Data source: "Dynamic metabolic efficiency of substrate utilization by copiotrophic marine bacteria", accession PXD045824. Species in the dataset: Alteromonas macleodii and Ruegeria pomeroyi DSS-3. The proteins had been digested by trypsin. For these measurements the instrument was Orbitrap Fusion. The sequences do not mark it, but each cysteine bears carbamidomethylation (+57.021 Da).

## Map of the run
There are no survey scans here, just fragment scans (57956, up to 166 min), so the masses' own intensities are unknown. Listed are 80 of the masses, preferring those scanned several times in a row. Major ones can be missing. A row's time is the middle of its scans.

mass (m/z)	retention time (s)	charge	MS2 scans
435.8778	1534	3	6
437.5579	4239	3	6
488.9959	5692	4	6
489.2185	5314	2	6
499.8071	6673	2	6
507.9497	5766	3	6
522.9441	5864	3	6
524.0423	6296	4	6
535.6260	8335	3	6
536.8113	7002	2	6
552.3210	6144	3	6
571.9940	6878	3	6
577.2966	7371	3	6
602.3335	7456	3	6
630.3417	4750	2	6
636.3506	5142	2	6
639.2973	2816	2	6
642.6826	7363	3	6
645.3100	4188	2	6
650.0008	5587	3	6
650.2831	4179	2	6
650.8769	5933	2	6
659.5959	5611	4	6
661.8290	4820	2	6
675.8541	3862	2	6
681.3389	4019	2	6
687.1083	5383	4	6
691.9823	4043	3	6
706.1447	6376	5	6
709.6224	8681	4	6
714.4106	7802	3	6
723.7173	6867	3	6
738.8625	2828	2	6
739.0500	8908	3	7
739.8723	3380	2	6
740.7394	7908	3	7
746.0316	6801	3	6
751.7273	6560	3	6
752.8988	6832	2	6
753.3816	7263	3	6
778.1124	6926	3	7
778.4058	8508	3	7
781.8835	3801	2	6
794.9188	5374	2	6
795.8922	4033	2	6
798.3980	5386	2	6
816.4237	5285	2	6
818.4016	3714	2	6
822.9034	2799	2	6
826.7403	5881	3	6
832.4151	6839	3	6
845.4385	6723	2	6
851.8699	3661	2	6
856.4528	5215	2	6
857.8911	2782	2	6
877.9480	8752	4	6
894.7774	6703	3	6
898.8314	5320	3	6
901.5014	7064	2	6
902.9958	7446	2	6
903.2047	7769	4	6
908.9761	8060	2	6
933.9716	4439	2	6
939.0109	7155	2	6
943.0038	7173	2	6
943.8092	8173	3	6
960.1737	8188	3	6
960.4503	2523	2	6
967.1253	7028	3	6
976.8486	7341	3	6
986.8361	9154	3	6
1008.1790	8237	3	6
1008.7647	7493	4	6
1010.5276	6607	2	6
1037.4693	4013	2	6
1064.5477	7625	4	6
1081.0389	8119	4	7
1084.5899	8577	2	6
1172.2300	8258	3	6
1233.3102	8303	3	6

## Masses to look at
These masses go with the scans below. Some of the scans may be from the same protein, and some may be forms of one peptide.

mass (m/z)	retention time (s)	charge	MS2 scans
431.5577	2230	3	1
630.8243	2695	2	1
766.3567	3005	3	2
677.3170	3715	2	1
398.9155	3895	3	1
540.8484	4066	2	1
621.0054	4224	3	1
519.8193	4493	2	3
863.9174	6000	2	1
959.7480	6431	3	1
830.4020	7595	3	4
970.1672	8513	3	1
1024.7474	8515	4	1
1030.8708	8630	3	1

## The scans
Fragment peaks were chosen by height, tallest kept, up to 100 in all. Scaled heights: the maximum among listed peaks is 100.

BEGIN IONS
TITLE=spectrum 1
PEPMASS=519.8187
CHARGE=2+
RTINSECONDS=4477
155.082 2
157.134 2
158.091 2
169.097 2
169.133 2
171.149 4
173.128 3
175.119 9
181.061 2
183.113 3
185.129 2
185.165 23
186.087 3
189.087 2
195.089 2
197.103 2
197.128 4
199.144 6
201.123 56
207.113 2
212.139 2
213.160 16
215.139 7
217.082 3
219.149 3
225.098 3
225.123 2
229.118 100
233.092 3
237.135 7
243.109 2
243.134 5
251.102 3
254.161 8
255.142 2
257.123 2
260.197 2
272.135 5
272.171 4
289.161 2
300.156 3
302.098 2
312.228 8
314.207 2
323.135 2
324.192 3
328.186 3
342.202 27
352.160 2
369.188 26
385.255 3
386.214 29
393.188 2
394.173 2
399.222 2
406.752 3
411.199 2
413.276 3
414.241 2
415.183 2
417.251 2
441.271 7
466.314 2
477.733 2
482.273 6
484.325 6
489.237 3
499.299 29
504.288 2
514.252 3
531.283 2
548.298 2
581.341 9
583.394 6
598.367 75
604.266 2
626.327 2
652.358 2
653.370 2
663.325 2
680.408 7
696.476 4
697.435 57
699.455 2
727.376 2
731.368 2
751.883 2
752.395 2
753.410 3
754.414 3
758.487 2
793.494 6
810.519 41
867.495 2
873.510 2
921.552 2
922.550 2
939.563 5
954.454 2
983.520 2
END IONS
Marked peaks: y2 289.161 | y3 386.214 | y4 499.299 | y5 598.367 | y6 697.435 | y7 810.519 | y8 939.563 | b2 229.118 | b3 342.202 | b4 441.271 | y2-NH3 272.135 | y3-NH3 369.188 | y4-NH3 482.273 | y5-NH3 581.341 | y6-NH3 680.408 | y7-NH3 793.494 | y8-H2O 921.552 | b3-H2O 324.192 | a2 201.123 | a3 314.207 | a4 413.276 | internal-VV-CO 171.149 | internal-IV-CO 185.165 | internal-VV 199.144 | internal-IV 213.160 | internal-EI-CO 215.139 | internal-EI-H2O 225.123 | internal-EI 243.134 | internal-PR 254.161 | internal-IVV 312.228 | internal-VIPR 466.314 | y8-H2O isotope 922.550
Best match: VEIVVIPRN
Match confidence: very high
Alternatives: nothing close
Protein: OmpA domain protein (SPO3576, Q5LMI7)

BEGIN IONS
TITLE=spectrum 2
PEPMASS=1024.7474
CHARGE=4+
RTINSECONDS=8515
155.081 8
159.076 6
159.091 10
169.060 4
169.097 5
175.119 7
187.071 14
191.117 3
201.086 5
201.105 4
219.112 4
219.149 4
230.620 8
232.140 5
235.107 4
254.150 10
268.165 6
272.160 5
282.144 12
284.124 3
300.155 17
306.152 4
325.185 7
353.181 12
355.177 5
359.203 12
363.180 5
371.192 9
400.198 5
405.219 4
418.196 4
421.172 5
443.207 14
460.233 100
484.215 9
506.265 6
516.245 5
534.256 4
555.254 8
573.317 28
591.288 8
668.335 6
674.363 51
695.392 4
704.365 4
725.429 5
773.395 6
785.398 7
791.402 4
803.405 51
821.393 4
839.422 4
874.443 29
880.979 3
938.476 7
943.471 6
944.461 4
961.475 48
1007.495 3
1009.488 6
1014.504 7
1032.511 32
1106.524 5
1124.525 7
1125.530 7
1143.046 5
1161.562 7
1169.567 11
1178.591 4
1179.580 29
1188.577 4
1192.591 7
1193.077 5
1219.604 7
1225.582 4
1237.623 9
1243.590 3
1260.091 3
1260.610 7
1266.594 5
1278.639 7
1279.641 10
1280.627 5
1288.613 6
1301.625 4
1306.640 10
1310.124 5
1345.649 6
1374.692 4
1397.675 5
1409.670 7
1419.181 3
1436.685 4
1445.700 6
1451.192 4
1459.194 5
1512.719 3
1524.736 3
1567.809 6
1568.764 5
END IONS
Marked peaks: -
Best match: not identified

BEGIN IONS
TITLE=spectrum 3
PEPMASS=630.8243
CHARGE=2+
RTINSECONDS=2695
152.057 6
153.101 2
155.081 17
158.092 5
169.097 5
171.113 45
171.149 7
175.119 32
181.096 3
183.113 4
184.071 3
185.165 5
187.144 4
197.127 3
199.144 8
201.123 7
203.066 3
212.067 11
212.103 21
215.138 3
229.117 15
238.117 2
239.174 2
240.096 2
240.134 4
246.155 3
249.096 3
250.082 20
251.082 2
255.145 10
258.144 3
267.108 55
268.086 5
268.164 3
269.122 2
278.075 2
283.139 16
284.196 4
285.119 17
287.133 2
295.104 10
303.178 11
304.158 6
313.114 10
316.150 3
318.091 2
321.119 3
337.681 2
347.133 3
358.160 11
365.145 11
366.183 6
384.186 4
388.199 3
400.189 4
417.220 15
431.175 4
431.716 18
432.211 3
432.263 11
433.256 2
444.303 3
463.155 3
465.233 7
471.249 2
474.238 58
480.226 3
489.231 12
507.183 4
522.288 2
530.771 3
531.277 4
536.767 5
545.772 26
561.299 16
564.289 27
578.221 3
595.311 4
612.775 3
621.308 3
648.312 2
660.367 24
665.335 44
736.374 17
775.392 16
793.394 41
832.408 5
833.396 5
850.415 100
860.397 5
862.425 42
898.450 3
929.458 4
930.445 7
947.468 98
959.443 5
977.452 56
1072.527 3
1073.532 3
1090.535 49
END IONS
Marked peaks: y1 175.119 | y2 304.158 | y4 561.299 | y5 660.367 | y6 775.392 | y6^2+ 388.199 | y7 862.425 | y7^2+ 431.716 | y8 977.452 | y8^2+ 489.231 | y9 1090.535 | y9^2+ 545.772 | y10^2+ 595.311 | b2 171.113 | b3 284.196 | y1-NH3 158.092 | y2-NH3 287.133 | y8-H2O 959.443 | y8-H2O^2+ 480.226 | y9-H2O 1072.527 | y9-H2O^2+ 536.767 | b2-H2O 153.101 | internal-LDS 316.150 | internal-DSD 318.091 | internal-LDSD 431.175 | y9-H2O isotope 1073.532
Best match: AVLDSDVEKER
Match confidence: very high
Alternatives: nothing close
Protein: DUF5333 domain-containing protein (SPO2775, Q5LPS4)

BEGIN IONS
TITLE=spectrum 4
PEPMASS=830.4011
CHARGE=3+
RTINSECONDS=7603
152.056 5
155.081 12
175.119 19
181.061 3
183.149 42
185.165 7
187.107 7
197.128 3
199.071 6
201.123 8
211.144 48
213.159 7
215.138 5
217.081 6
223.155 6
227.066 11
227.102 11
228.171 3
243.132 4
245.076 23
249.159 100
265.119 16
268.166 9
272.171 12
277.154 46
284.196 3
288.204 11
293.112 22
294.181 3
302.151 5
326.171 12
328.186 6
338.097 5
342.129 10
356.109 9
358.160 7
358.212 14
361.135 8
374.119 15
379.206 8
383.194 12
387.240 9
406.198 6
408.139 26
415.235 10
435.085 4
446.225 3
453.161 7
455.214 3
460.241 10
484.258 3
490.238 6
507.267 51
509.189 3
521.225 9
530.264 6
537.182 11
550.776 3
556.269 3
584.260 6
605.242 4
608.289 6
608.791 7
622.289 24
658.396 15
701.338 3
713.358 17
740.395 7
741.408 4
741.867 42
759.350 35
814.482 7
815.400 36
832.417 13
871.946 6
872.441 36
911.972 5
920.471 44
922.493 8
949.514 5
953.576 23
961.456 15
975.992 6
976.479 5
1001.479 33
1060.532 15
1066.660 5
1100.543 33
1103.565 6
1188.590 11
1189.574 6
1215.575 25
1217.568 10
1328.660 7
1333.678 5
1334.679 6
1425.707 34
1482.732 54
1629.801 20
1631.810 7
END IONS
Marked peaks: y1 175.119 | y3 379.206 | y4 507.267 | y5 622.289 | y6 759.350 | y7 872.441 | y8 1001.479 | y9 1100.543 | y9^2+ 550.776 | y10 1215.575 | y10^2+ 608.289 | y11 1328.660 | y12 1425.707 | y12^2+ 713.358 | y13 1482.732 | y13^2+ 741.867 | y14 1629.801 | y14^2+ 815.400 | y15^2+ 871.946 | y16^2+ 920.471 | b2 277.154 | b3 406.198 | b4 521.225 | y4-NH3 490.238 | y17-H2O^2+ 975.992 | y17-NH3^2+ 976.479 | a2 249.159 | internal-GP 155.081 | internal-PL-CO 183.149 | internal-PL 211.144 | internal-EL-CO 215.138 | internal-ED-CO 217.081 | internal-ED-H2O 227.066 | internal-EP 227.102 | internal-EL 243.132 | internal-ED 245.076 | internal-YE-CO 265.119 | internal-GPL 268.166 | internal-YE 293.112 | internal-FGP 302.151 | internal-PLD 326.171 | internal-LDV 328.186 | internal-DEP 342.129 | internal-EDE-H2O 356.109 | internal-PLF 358.212 | internal-EDE 374.119 | internal-GPLD 383.194 | internal-YED 408.139 | internal-PLFG 415.235 | internal-DEPL 455.214 | internal-YEDE 537.182 | y10^2+ isotope 608.791
Best match: IYEDEPLFGPLDVELHDQGFR
Match confidence: very high
Alternatives: nothing close
Protein: Methyltransferase, FkbM family (SPO2020, Q5LRV3)

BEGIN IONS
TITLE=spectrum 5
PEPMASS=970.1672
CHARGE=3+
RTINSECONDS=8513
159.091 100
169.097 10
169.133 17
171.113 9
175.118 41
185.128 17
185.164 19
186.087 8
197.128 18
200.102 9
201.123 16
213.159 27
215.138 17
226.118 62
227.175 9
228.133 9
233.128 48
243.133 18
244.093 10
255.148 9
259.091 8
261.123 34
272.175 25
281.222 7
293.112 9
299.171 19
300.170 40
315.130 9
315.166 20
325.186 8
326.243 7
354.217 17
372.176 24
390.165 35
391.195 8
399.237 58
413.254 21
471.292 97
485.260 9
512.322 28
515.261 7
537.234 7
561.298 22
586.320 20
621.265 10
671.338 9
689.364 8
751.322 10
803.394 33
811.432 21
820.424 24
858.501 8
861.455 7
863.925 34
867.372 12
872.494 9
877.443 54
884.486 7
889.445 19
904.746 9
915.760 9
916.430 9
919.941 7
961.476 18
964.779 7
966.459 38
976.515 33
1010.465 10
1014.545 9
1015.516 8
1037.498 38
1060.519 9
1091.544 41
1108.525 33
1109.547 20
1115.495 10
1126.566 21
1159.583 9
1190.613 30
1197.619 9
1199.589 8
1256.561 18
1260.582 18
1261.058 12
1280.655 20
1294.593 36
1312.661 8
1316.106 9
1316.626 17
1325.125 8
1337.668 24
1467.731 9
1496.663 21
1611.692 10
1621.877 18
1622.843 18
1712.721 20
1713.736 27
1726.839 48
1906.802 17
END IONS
Marked peaks: -
Best match: unknown
Several fragments fit a peptide of similar m/z: VLWLLEELGQPYEFVDVGPHDPQVK (3+, m/z 969.83): b2 213.159 | b3 399.237 | y4 471.292 | b4 512.322 | y5 586.320 | y9 976.515 | y10 1091.544 | y11 1190.613 | y15 1726.839

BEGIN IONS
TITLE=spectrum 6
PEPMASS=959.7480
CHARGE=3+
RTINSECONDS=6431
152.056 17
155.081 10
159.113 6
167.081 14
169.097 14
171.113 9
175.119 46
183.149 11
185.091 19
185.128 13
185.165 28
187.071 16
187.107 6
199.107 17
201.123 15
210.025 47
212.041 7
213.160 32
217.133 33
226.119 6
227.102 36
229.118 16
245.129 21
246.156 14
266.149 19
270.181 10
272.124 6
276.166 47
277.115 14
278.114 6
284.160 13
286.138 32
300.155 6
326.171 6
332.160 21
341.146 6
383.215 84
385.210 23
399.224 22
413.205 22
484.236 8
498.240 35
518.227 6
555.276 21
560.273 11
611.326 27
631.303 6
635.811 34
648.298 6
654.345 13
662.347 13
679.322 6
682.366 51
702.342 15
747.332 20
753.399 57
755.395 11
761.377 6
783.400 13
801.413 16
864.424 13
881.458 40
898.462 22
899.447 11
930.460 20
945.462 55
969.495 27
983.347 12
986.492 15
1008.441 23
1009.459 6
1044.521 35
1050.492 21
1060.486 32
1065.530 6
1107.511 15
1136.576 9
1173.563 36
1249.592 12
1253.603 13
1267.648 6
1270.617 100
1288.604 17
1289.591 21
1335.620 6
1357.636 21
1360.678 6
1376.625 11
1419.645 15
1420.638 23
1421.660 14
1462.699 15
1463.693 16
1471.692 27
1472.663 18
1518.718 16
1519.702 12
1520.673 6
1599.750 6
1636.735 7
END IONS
Marked peaks: -
Best match: unknown

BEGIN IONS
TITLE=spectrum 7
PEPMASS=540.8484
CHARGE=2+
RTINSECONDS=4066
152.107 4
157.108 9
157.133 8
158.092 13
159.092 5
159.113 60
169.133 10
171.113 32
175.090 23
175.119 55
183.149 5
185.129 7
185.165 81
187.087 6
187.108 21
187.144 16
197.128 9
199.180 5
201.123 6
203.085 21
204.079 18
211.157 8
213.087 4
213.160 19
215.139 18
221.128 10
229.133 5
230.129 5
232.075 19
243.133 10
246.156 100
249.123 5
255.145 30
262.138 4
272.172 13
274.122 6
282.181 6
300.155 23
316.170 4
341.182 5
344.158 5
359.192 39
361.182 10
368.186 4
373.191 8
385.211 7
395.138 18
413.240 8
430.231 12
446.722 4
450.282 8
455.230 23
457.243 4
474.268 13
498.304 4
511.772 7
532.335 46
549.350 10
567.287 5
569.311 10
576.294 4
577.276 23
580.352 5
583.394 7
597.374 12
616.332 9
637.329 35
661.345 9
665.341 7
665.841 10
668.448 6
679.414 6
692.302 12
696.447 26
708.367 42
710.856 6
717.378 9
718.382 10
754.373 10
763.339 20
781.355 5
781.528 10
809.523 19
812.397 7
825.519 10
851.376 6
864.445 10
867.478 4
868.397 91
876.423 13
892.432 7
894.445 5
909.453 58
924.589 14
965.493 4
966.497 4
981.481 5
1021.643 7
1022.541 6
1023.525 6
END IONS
Marked peaks: y1 175.119 | y2 272.172 | y5 583.394 | y7 825.519 | y8 924.589 | b4 498.304 | b5 597.374 | b6 696.447 | b7 809.523 | y1-H2O 157.108 | y1-NH3 158.092 | y2-NH3 255.145 | b5-NH3 580.352 | b6-NH3 679.414 | a6 668.448 | a7 781.528 | precursor-NH3^2+ 532.335
Best match: RVEIVVIPR
Match confidence: very high
Alternatives: nothing close
Protein: OmpA domain protein (SPO3576, Q5LMI7)
Probable co-eluting peptide: VICAYLDAR (2+, m/z 540.78): b2 213.160 | y2 246.156 | y3 361.182 | b3 373.191 | y4 474.268 | y5 637.329 | y6 708.367 | y7 868.397 | y8 981.481

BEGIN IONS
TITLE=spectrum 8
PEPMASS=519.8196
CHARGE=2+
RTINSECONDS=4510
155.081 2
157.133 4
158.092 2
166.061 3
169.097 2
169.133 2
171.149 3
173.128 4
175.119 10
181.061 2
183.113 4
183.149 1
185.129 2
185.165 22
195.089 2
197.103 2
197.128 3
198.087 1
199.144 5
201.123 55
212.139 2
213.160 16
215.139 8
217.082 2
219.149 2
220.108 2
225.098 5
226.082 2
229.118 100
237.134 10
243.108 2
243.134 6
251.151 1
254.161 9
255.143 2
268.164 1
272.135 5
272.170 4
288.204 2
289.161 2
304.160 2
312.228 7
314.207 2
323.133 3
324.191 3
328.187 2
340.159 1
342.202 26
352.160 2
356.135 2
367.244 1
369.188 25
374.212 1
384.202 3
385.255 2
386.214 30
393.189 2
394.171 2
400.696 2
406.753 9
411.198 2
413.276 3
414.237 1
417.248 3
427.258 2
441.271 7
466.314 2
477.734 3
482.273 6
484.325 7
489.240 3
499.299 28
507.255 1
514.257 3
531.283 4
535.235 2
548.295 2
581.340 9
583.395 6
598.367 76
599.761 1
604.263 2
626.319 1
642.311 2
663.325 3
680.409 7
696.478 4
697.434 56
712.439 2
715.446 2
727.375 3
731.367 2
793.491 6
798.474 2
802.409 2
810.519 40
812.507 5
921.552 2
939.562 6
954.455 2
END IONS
Same precursor as scan 1. Shared peaks include that scan's b4, y2, y3, y4, y5, y6, y7 and y8.
Marked peaks: y2 289.161 | y3 386.214 | y4 499.299 | y5 598.367 | y6 697.434 | y7 810.519 | y8 939.562 | b2 229.118 | b3 342.202 | b4 441.271 | y2-NH3 272.135 | y3-NH3 369.188 | y4-NH3 482.273 | y5-NH3 581.340 | y6-NH3 680.409 | y7-NH3 793.491 | y8-H2O 921.552 | b3-H2O 324.191 | a2 201.123 | a3 314.207 | a4 413.276 | internal-VV-CO 171.149 | internal-IV-CO 185.165 | internal-VV 199.144 | internal-IV 213.160 | internal-EI-CO 215.139 | internal-EI 243.134 | internal-PR 254.161 | internal-IVV 312.228 | internal-IPR 367.244 | internal-VIPR 466.314
Best match: VEIVVIPRN
Match confidence: very high
Alternatives: nothing close
Protein: OmpA domain protein (SPO3576, Q5LMI7)

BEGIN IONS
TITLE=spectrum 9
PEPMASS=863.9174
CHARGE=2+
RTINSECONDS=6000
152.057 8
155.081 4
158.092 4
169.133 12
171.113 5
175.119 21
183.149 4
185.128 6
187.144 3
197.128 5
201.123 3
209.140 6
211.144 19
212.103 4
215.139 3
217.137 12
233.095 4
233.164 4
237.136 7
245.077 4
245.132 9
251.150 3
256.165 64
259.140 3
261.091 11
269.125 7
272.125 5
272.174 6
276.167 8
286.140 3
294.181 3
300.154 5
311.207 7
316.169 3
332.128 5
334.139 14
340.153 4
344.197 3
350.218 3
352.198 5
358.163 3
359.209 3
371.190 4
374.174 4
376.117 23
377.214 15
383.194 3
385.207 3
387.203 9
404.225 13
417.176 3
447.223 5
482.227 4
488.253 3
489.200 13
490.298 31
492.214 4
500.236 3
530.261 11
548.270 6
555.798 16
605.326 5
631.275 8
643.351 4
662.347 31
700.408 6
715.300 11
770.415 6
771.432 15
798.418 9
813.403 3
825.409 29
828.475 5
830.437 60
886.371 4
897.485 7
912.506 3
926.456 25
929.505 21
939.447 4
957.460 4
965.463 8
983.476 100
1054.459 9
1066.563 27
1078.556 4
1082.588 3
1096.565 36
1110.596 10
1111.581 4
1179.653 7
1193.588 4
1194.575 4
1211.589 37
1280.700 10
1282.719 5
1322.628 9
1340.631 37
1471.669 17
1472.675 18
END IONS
Marked peaks: y1 175.119 | y2 276.167 | y3 377.214 | y4 490.298 | y5 605.326 | y6 662.347 | y7 825.409 | y8 926.456 | y9 983.476 | y10 1096.565 | y11 1211.589 | y12 1340.631 | y13 1471.669 | b3 256.165 | b4 387.203 | b6 631.275 | y1-NH3 158.092 | y2-NH3 259.140 | y9-H2O 965.463 | y10-H2O 1078.556 | y11-H2O 1193.588 | y12-H2O 1322.628 | a4 359.209 | internal-LG 171.113 | internal-AL 185.128 | internal-IT-CO 187.144 | internal-IT-H2O 197.128 | internal-IT 215.139 | internal-LM-CO 217.137 | internal-ME-CO 233.095 | internal-ED 245.077 | internal-LM 245.132 | internal-ME 261.091 | internal-DLG 286.140 | internal-ALM 316.169 | internal-EDL 358.163 | internal-LME 374.174 | internal-MED 376.117 | internal-LMED 489.200 | y13 isotope 1472.675
Best match: AALMEDLGTYGDITTR
Match confidence: very high
Alternatives: nothing close
Protein: Probable nicotinate-nucleotide pyrophosphorylase [carboxylating] (nadC, Q5LNG0)

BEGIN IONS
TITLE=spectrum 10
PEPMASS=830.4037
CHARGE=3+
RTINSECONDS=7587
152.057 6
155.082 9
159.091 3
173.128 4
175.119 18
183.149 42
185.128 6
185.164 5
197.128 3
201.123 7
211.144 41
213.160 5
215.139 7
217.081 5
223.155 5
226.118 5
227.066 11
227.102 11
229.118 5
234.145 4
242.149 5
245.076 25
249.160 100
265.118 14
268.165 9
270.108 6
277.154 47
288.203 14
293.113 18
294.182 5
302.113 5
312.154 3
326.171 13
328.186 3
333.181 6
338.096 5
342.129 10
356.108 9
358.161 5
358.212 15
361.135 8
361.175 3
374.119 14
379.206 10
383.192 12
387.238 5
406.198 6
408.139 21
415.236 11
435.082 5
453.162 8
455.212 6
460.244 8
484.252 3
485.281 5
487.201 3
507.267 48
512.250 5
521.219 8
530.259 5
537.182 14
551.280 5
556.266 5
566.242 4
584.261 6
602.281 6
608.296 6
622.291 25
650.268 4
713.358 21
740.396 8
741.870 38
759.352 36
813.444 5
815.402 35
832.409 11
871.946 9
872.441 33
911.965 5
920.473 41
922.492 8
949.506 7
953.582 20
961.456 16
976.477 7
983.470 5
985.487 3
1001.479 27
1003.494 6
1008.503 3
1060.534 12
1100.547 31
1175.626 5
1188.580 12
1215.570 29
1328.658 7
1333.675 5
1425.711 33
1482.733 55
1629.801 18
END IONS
The same precursor as scan 4 and at about the same time. The peaks in common include that scan's y12, y12^2+, y13, y13^2+, y14, y14^2+, y15^2+ and y16^2+.
Marked peaks: y1 175.119 | y3 379.206 | y4 507.267 | y5 622.291 | y6 759.352 | y7 872.441 | y8 1001.479 | y9 1100.547 | y10 1215.570 | y10^2+ 608.296 | y11 1328.658 | y12 1425.711 | y12^2+ 713.358 | y13 1482.733 | y13^2+ 741.870 | y14 1629.801 | y14^2+ 815.402 | y15^2+ 871.946 | y16^2+ 920.473 | b2 277.154 | b3 406.198 | b4 521.219 | b5 650.268 | y8-H2O 983.470 | y16-NH3^2+ 911.965 | y17-NH3^2+ 976.477 | a2 249.160 | internal-GP 155.082 | internal-PL-CO 183.149 | internal-LD-CO 201.123 | internal-PL 211.144 | internal-ED-CO 217.081 | internal-ED-H2O 227.066 | internal-EP 227.102 | internal-LD 229.118 | internal-ED 245.076 | internal-YE-CO 265.118 | internal-GPL 268.165 | internal-YE 293.113 | internal-PLD 326.171 | internal-LDV 328.186 | internal-DEP 342.129 | internal-EDE-H2O 356.108 | internal-PLF 358.212 | internal-EDE 374.119 | internal-GPLD 383.192 | internal-YED 408.139 | internal-PLFG 415.236 | internal-DEPL 455.212 | internal-YEDE 537.182
Best match: IYEDEPLFGPLDVELHDQGFR
Match confidence: very high
Alternatives: nothing close
Protein: Methyltransferase, FkbM family (SPO2020, Q5LRV3)

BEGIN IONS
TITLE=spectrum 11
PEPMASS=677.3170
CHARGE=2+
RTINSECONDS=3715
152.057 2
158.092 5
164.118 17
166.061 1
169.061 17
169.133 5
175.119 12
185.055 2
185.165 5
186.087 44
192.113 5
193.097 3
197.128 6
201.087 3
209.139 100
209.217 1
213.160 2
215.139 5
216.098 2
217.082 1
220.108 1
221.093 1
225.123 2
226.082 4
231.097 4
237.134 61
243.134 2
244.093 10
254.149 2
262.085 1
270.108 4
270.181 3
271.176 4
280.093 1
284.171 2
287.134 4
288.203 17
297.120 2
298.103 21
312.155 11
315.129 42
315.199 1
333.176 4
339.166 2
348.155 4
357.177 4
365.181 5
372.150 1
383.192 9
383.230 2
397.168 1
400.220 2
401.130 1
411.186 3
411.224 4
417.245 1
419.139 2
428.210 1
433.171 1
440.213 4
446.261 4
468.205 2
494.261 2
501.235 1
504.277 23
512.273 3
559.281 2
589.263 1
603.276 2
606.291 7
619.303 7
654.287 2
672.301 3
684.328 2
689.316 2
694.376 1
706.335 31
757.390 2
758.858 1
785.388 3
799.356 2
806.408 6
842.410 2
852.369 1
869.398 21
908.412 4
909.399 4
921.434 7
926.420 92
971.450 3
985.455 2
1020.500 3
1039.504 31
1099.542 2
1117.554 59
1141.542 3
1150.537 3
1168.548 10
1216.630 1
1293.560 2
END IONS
Marked peaks: y1 175.119 | y2 288.203 | y3 417.245 | y4 504.277 | y5 619.303 | y6 706.335 | y7 869.398 | y8 926.420 | y9 1039.504 | y10 1168.548 | b2 186.087 | b3 315.129 | b4 428.210 | y2-NH3 271.176 | y3-NH3 400.220 | y6-NH3 689.316 | y7-NH3 852.369 | y8-H2O 908.412 | y8-NH3 909.399 | y10-H2O 1150.537 | b2-NH3 169.061 | b3-H2O 297.120 | b3-NH3 298.103 | b4-NH3 411.186 | b5-NH3 468.205 | a2 158.092 | a3 287.134 | internal-GY-CO 193.097 | internal-EL-CO 215.139 | internal-NE-CO 216.098 | internal-SE 217.082 | internal-GY 221.093 | internal-EL-H2O 225.123 | internal-NE-H2O 226.082 | internal-EL 243.134 | internal-NE 244.093 | internal-NEL-H2O 339.166 | internal-NEL 357.177 | internal-SDSE 419.139
Best match: ANELGYSDSEIR
Match confidence: very high
Alternatives: nothing close
Protein: DUF5333 domain-containing protein (SPO2775, Q5LPS4)
Probable co-eluting peptide: HVPVDVTCLGEK (2+, m/z 677.34): b2 237.134 | y3 333.176 | y4 446.261 | y5 606.291 | y7 806.408 | y8 921.434 | y9 1020.500 | y10 1117.554 | y11 1216.630

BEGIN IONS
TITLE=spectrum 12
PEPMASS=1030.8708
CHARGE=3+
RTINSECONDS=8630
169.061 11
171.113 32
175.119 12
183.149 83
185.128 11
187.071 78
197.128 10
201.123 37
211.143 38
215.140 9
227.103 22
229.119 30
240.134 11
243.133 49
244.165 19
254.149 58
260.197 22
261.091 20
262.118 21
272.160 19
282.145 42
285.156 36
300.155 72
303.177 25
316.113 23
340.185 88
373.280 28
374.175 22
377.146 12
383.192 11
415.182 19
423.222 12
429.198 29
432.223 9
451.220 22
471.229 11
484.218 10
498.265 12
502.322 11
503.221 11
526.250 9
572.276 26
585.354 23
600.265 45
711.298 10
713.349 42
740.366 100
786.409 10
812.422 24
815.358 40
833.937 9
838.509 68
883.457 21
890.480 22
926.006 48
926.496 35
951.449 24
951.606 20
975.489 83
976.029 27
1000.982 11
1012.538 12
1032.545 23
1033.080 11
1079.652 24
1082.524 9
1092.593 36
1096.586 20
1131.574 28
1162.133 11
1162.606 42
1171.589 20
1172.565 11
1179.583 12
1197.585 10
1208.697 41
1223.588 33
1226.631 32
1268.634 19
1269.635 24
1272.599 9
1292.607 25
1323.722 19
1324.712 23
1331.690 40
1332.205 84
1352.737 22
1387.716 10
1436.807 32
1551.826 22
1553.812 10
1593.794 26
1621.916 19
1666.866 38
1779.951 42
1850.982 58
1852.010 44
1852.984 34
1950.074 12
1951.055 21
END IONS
Marked peaks: y2 260.197 | y3 373.280 | y5 585.354 | y7 838.509 | y8 951.606 | y10 1079.652 | y11 1208.697 | y12 1323.722 | y13 1436.807 | y14 1551.826 | y15 1666.866 | y15^2+ 833.937 | y16 1779.951 | y16^2+ 890.480 | y17 1850.982 | y17^2+ 926.006 | y18 1950.074 | y20^2+ 1096.586 | y22^2+ 1226.631 | y24^2+ 1331.690 | b2 187.071 | b3 300.155 | b4 429.198 | b5 526.250 | y25-NH3^2+ 1387.716 | b2-H2O 169.061 | b3-H2O 282.145 | a3 272.160 | internal-IEP 340.185 | internal-IEM 374.175 | internal-ALDD 415.182 | internal-PIEM 471.229 | internal-PIEME 600.265 | internal-PIEMEL 713.349
Best match: EGIEPIEMELVALDDLDEGALPRPDLLK
Match confidence: very high
Alternatives: nothing close
Protein: Methyltransferase, FkbM family (SPO2020, Q5LRV3)
Probable co-eluting peptide: GLNFDVSEDLVGGAAYDVHGVPLADETMAK (3+, m/z 1030.83): b2 171.113 | b3 285.156 | b4 432.223 | y11 1131.574 | y12 1268.634

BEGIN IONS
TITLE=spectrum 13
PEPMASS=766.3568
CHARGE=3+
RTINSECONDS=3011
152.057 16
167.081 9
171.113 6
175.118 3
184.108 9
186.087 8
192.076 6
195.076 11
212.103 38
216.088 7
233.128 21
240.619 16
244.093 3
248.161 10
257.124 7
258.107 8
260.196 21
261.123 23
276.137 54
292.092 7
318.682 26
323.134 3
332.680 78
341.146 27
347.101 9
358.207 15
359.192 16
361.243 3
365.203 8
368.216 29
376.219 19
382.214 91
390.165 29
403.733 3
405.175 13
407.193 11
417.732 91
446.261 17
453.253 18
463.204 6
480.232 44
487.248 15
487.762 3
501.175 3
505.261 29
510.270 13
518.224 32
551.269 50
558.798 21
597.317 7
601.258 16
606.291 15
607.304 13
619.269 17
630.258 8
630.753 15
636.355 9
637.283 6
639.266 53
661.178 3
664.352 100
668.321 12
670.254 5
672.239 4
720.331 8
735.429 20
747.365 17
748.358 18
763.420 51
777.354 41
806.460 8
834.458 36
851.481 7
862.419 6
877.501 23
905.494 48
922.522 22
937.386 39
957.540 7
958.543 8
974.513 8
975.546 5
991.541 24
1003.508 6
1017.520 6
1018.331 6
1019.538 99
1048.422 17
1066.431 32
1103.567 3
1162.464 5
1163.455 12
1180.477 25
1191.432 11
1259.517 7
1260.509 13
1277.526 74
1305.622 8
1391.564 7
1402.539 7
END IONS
Marked peaks: -
Best match: unknown
Several fragments fit a peptide of similar m/z: RAHDALVAANPNECGNCGELK (3+, m/z 766.02): y2 260.196 | b3 365.203 | y4 446.261 | b4 480.232 | b5 551.269 | y5 606.291 | b6 664.352 | y6 720.331 | b7 763.420 | y7 777.354 | b8 834.458 | b9 905.494 | y8 937.386 | b10 1019.538 | y9 1066.431 | y10 1180.477 | y11 1277.526 | y12 1391.564

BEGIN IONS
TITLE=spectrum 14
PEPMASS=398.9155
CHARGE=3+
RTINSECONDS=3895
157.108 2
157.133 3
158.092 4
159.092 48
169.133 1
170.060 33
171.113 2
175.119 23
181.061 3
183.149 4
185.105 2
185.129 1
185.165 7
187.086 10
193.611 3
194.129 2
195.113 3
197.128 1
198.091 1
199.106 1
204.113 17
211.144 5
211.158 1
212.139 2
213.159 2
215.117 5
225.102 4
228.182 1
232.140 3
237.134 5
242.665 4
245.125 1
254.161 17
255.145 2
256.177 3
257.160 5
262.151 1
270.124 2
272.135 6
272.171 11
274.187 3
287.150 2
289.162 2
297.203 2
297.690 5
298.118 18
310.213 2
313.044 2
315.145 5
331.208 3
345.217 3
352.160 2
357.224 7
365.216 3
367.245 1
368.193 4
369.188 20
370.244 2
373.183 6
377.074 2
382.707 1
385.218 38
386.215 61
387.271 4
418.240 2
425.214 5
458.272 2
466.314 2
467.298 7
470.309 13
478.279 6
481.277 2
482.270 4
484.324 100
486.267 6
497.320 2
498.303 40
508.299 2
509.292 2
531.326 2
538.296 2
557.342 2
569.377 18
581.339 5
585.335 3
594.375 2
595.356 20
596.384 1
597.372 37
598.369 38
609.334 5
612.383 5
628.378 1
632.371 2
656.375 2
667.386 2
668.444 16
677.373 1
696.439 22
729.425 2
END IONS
Against scan 7, this peptide measures about 114.04 Da heavier. Recurring here: that scan's b4, b5 and b6. Moved by the same mass: that scan's y1 to 289.162 (y2 here), y2 to 386.215 (y3 here).
Marked peaks: y2 289.162 | y3 386.215 | y3^2+ 193.611 | y5 598.369 | b2 256.177 | b3 385.218 | b4 498.303 | b5 597.372 | b6 696.439 | y2-NH3 272.135 | y3-NH3 369.188 | y4-NH3 482.270 | y5-NH3 581.339 | b3-NH3 368.193 | b4-NH3 481.277 | a2 228.182 | a3 357.224 | a4 470.309 | a5 569.377 | a6 668.444 | internal-VIP 310.213 | internal-IPR 367.245 | internal-VIPR 466.314
Best match: RVEIVVIPRN
Match confidence: very high
Alternatives: nothing close
Protein: OmpA domain protein (SPO3576, Q5LMI7)
Probable co-eluting peptide: LKMEIEDPTIKDR (4+, m/z 397.72): y1 175.119 | y3 418.240 | y4 531.326 | y5 632.371 | y6 729.425

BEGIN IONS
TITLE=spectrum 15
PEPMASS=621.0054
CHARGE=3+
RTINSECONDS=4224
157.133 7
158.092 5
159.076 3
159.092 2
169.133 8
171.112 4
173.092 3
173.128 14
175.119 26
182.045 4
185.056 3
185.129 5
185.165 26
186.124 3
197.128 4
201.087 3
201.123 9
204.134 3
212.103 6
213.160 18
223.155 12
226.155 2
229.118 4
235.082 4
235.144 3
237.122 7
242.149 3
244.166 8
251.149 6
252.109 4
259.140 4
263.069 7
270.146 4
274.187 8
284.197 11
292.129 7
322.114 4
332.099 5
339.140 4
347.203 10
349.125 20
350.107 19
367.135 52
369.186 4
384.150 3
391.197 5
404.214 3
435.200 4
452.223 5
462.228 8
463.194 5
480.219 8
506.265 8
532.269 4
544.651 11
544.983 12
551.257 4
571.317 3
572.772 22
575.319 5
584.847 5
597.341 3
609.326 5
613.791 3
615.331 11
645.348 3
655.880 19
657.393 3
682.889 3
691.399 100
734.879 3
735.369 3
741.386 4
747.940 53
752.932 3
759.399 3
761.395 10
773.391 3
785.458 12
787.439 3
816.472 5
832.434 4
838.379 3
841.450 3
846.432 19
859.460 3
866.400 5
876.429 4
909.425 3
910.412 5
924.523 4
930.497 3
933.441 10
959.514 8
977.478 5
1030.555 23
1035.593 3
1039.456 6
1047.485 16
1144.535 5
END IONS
Marked peaks: y1 175.119 | y3 347.203 | y7 785.458 | y11^2+ 584.847 | y13^2+ 655.880 | y14^2+ 691.399 | y15^2+ 747.940 | y16^2+ 816.472 | y16^3+ 544.651 | b3 367.135 | b4 480.219 | b5 551.257 | y1-NH3 158.092 | y2-NH3 259.140 | y5-H2O 571.317 | y8-NH3 924.523 | y14-NH3^2+ 682.889 | b3-H2O 349.125 | b3-NH3 350.107 | b4-NH3 463.194 | b10-NH3^2+ 452.223 | a3 339.140 | precursor-NH3^3+ 615.331 | internal-IA-CO 157.133 | internal-PV-CO 169.133 | internal-GI 171.112 | internal-AT 173.092 | internal-IA 185.129 | internal-VL-CO 185.165 | internal-PV 197.128 | internal-EA 201.087 | internal-VL 213.160 | internal-HI-CO 223.155 | internal-HI 251.149 | internal-NH 252.109 | y16^3+ isotope 544.983
Best match: DNHIAAAGGIRPVLEATR
Match confidence: high
Alternatives: nothing close
Protein: Probable nicotinate-nucleotide pyrophosphorylase [carboxylating] (nadC, Q5LNG0)

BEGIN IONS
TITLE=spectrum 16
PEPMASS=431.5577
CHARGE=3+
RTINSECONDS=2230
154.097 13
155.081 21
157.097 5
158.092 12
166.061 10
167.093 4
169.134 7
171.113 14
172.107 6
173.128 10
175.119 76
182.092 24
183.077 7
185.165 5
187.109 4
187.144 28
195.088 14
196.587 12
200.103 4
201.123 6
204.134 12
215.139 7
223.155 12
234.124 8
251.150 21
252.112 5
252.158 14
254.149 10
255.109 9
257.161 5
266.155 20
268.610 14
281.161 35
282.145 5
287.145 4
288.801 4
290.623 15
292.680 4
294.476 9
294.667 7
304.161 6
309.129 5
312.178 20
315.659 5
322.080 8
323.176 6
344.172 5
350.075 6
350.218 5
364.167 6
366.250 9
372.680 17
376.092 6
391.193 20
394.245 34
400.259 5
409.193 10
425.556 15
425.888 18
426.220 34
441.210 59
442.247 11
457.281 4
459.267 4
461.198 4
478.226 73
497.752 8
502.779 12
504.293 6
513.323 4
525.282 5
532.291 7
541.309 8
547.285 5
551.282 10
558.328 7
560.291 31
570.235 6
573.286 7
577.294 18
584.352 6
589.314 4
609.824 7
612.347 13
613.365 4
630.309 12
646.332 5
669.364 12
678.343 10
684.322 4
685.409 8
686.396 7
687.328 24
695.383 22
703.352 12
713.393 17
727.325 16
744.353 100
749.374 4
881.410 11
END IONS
Marked peaks: y1 175.119 | y2 312.178 | y3 426.220 | y4 573.286 | y4^2+ 287.145 | y5 630.309 | y5^2+ 315.659 | y6 687.328 | y6^2+ 344.172 | y7 744.353 | y7^2+ 372.680 | y8 881.410 | y8^2+ 441.210 | y9^2+ 497.752 | y10^2+ 547.285 | b2 200.103 | y1-NH3 158.092 | y3-NH3 409.193 | y7-NH3 727.325 | y7-NH3^2+ 364.167 | b2-H2O 182.092 | b2-NH3 183.077 | b3-H2O 281.161 | b3-NH3 282.145 | b4-H2O 394.245 | b5-NH3 532.291 | b5-H2O^2+ 266.155 | b6-NH3 589.314 | b6-H2O^2+ 294.667 | b7-NH3 646.332 | b7-H2O^2+ 323.176 | b8-NH3 703.352 | a2 172.107 | precursor-H2O^3+ 425.556 | internal-HG-CO 167.093 | internal-HG 195.088 | internal-LH-CO 223.155 | internal-LH 251.150 | internal-HGGG 309.129 | internal-VLH 350.218 | precursor-H2O^3+ isotope 425.888
Best match: QAVLHGGGFNHR
Match confidence: very high
Alternatives: nothing close
Protein: Probable nicotinate-nucleotide pyrophosphorylase [carboxylating] (nadC, Q5LNG0)
Probable co-eluting peptide: AVDRVATVSSER (3+, m/z 430.56): b2 171.113 | y2 304.161 | y3 391.193 | y4 478.226 | b5 541.309 | y5 577.294 | b6 612.347 | y6 678.343 | b7 713.393 | y7 749.374

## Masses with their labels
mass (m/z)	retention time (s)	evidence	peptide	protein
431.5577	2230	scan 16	QAVLHGGGFNHR	nadC
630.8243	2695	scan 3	AVLDSDVEKER	DUF5333 domain-containing protein (Q5LPS4)
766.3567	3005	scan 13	unknown	-
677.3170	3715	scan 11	ANELGYSDSEIR	DUF5333 domain-containing protein (Q5LPS4)
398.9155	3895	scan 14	RVEIVVIPRN	OmpA domain protein (Q5LMI7)
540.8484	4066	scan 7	RVEIVVIPR	OmpA domain protein (Q5LMI7)
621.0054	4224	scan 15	DNHIAAAGGIRPVLEATR	nadC
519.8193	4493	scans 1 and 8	VEIVVIPRN	OmpA domain protein (Q5LMI7)
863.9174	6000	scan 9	AALMEDLGTYGDITTR	nadC
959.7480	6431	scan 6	unknown	-
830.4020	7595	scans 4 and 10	IYEDEPLFGPLDVELHDQGFR	Methyltransferase, FkbM family (Q5LRV3)
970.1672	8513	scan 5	unknown	-
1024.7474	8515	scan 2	unknown	-
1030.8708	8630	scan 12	EGIEPIEMELVALDDLDEGALPRPDLLK	Methyltransferase, FkbM family (Q5LRV3)

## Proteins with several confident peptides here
- Scans 1, 7, 8 and 14: 3 peptides of OmpA domain protein (SPO3576, Q5LMI7). These scans cover residues 212-221 of its 221 residues.
- Scans 3 and 11: 2 peptides of DUF5333 domain-containing protein (SPO2775, Q5LPS4). These scans cover residues 103-125 of its 168 residues.
- Scans 4, 10 and 12: 2 peptides of Methyltransferase, FkbM family (SPO2020, Q5LRV3). These scans cover residues 128-155 and 188-208 of its 309 residues.
- Scans 9, 15 and 16: 3 peptides of Probable nicotinate-nucleotide pyrophosphorylase [carboxylating] (nadC, Q5LNG0). These scans cover residues 17-32, 149-160 and 171-188 of its 282 residues.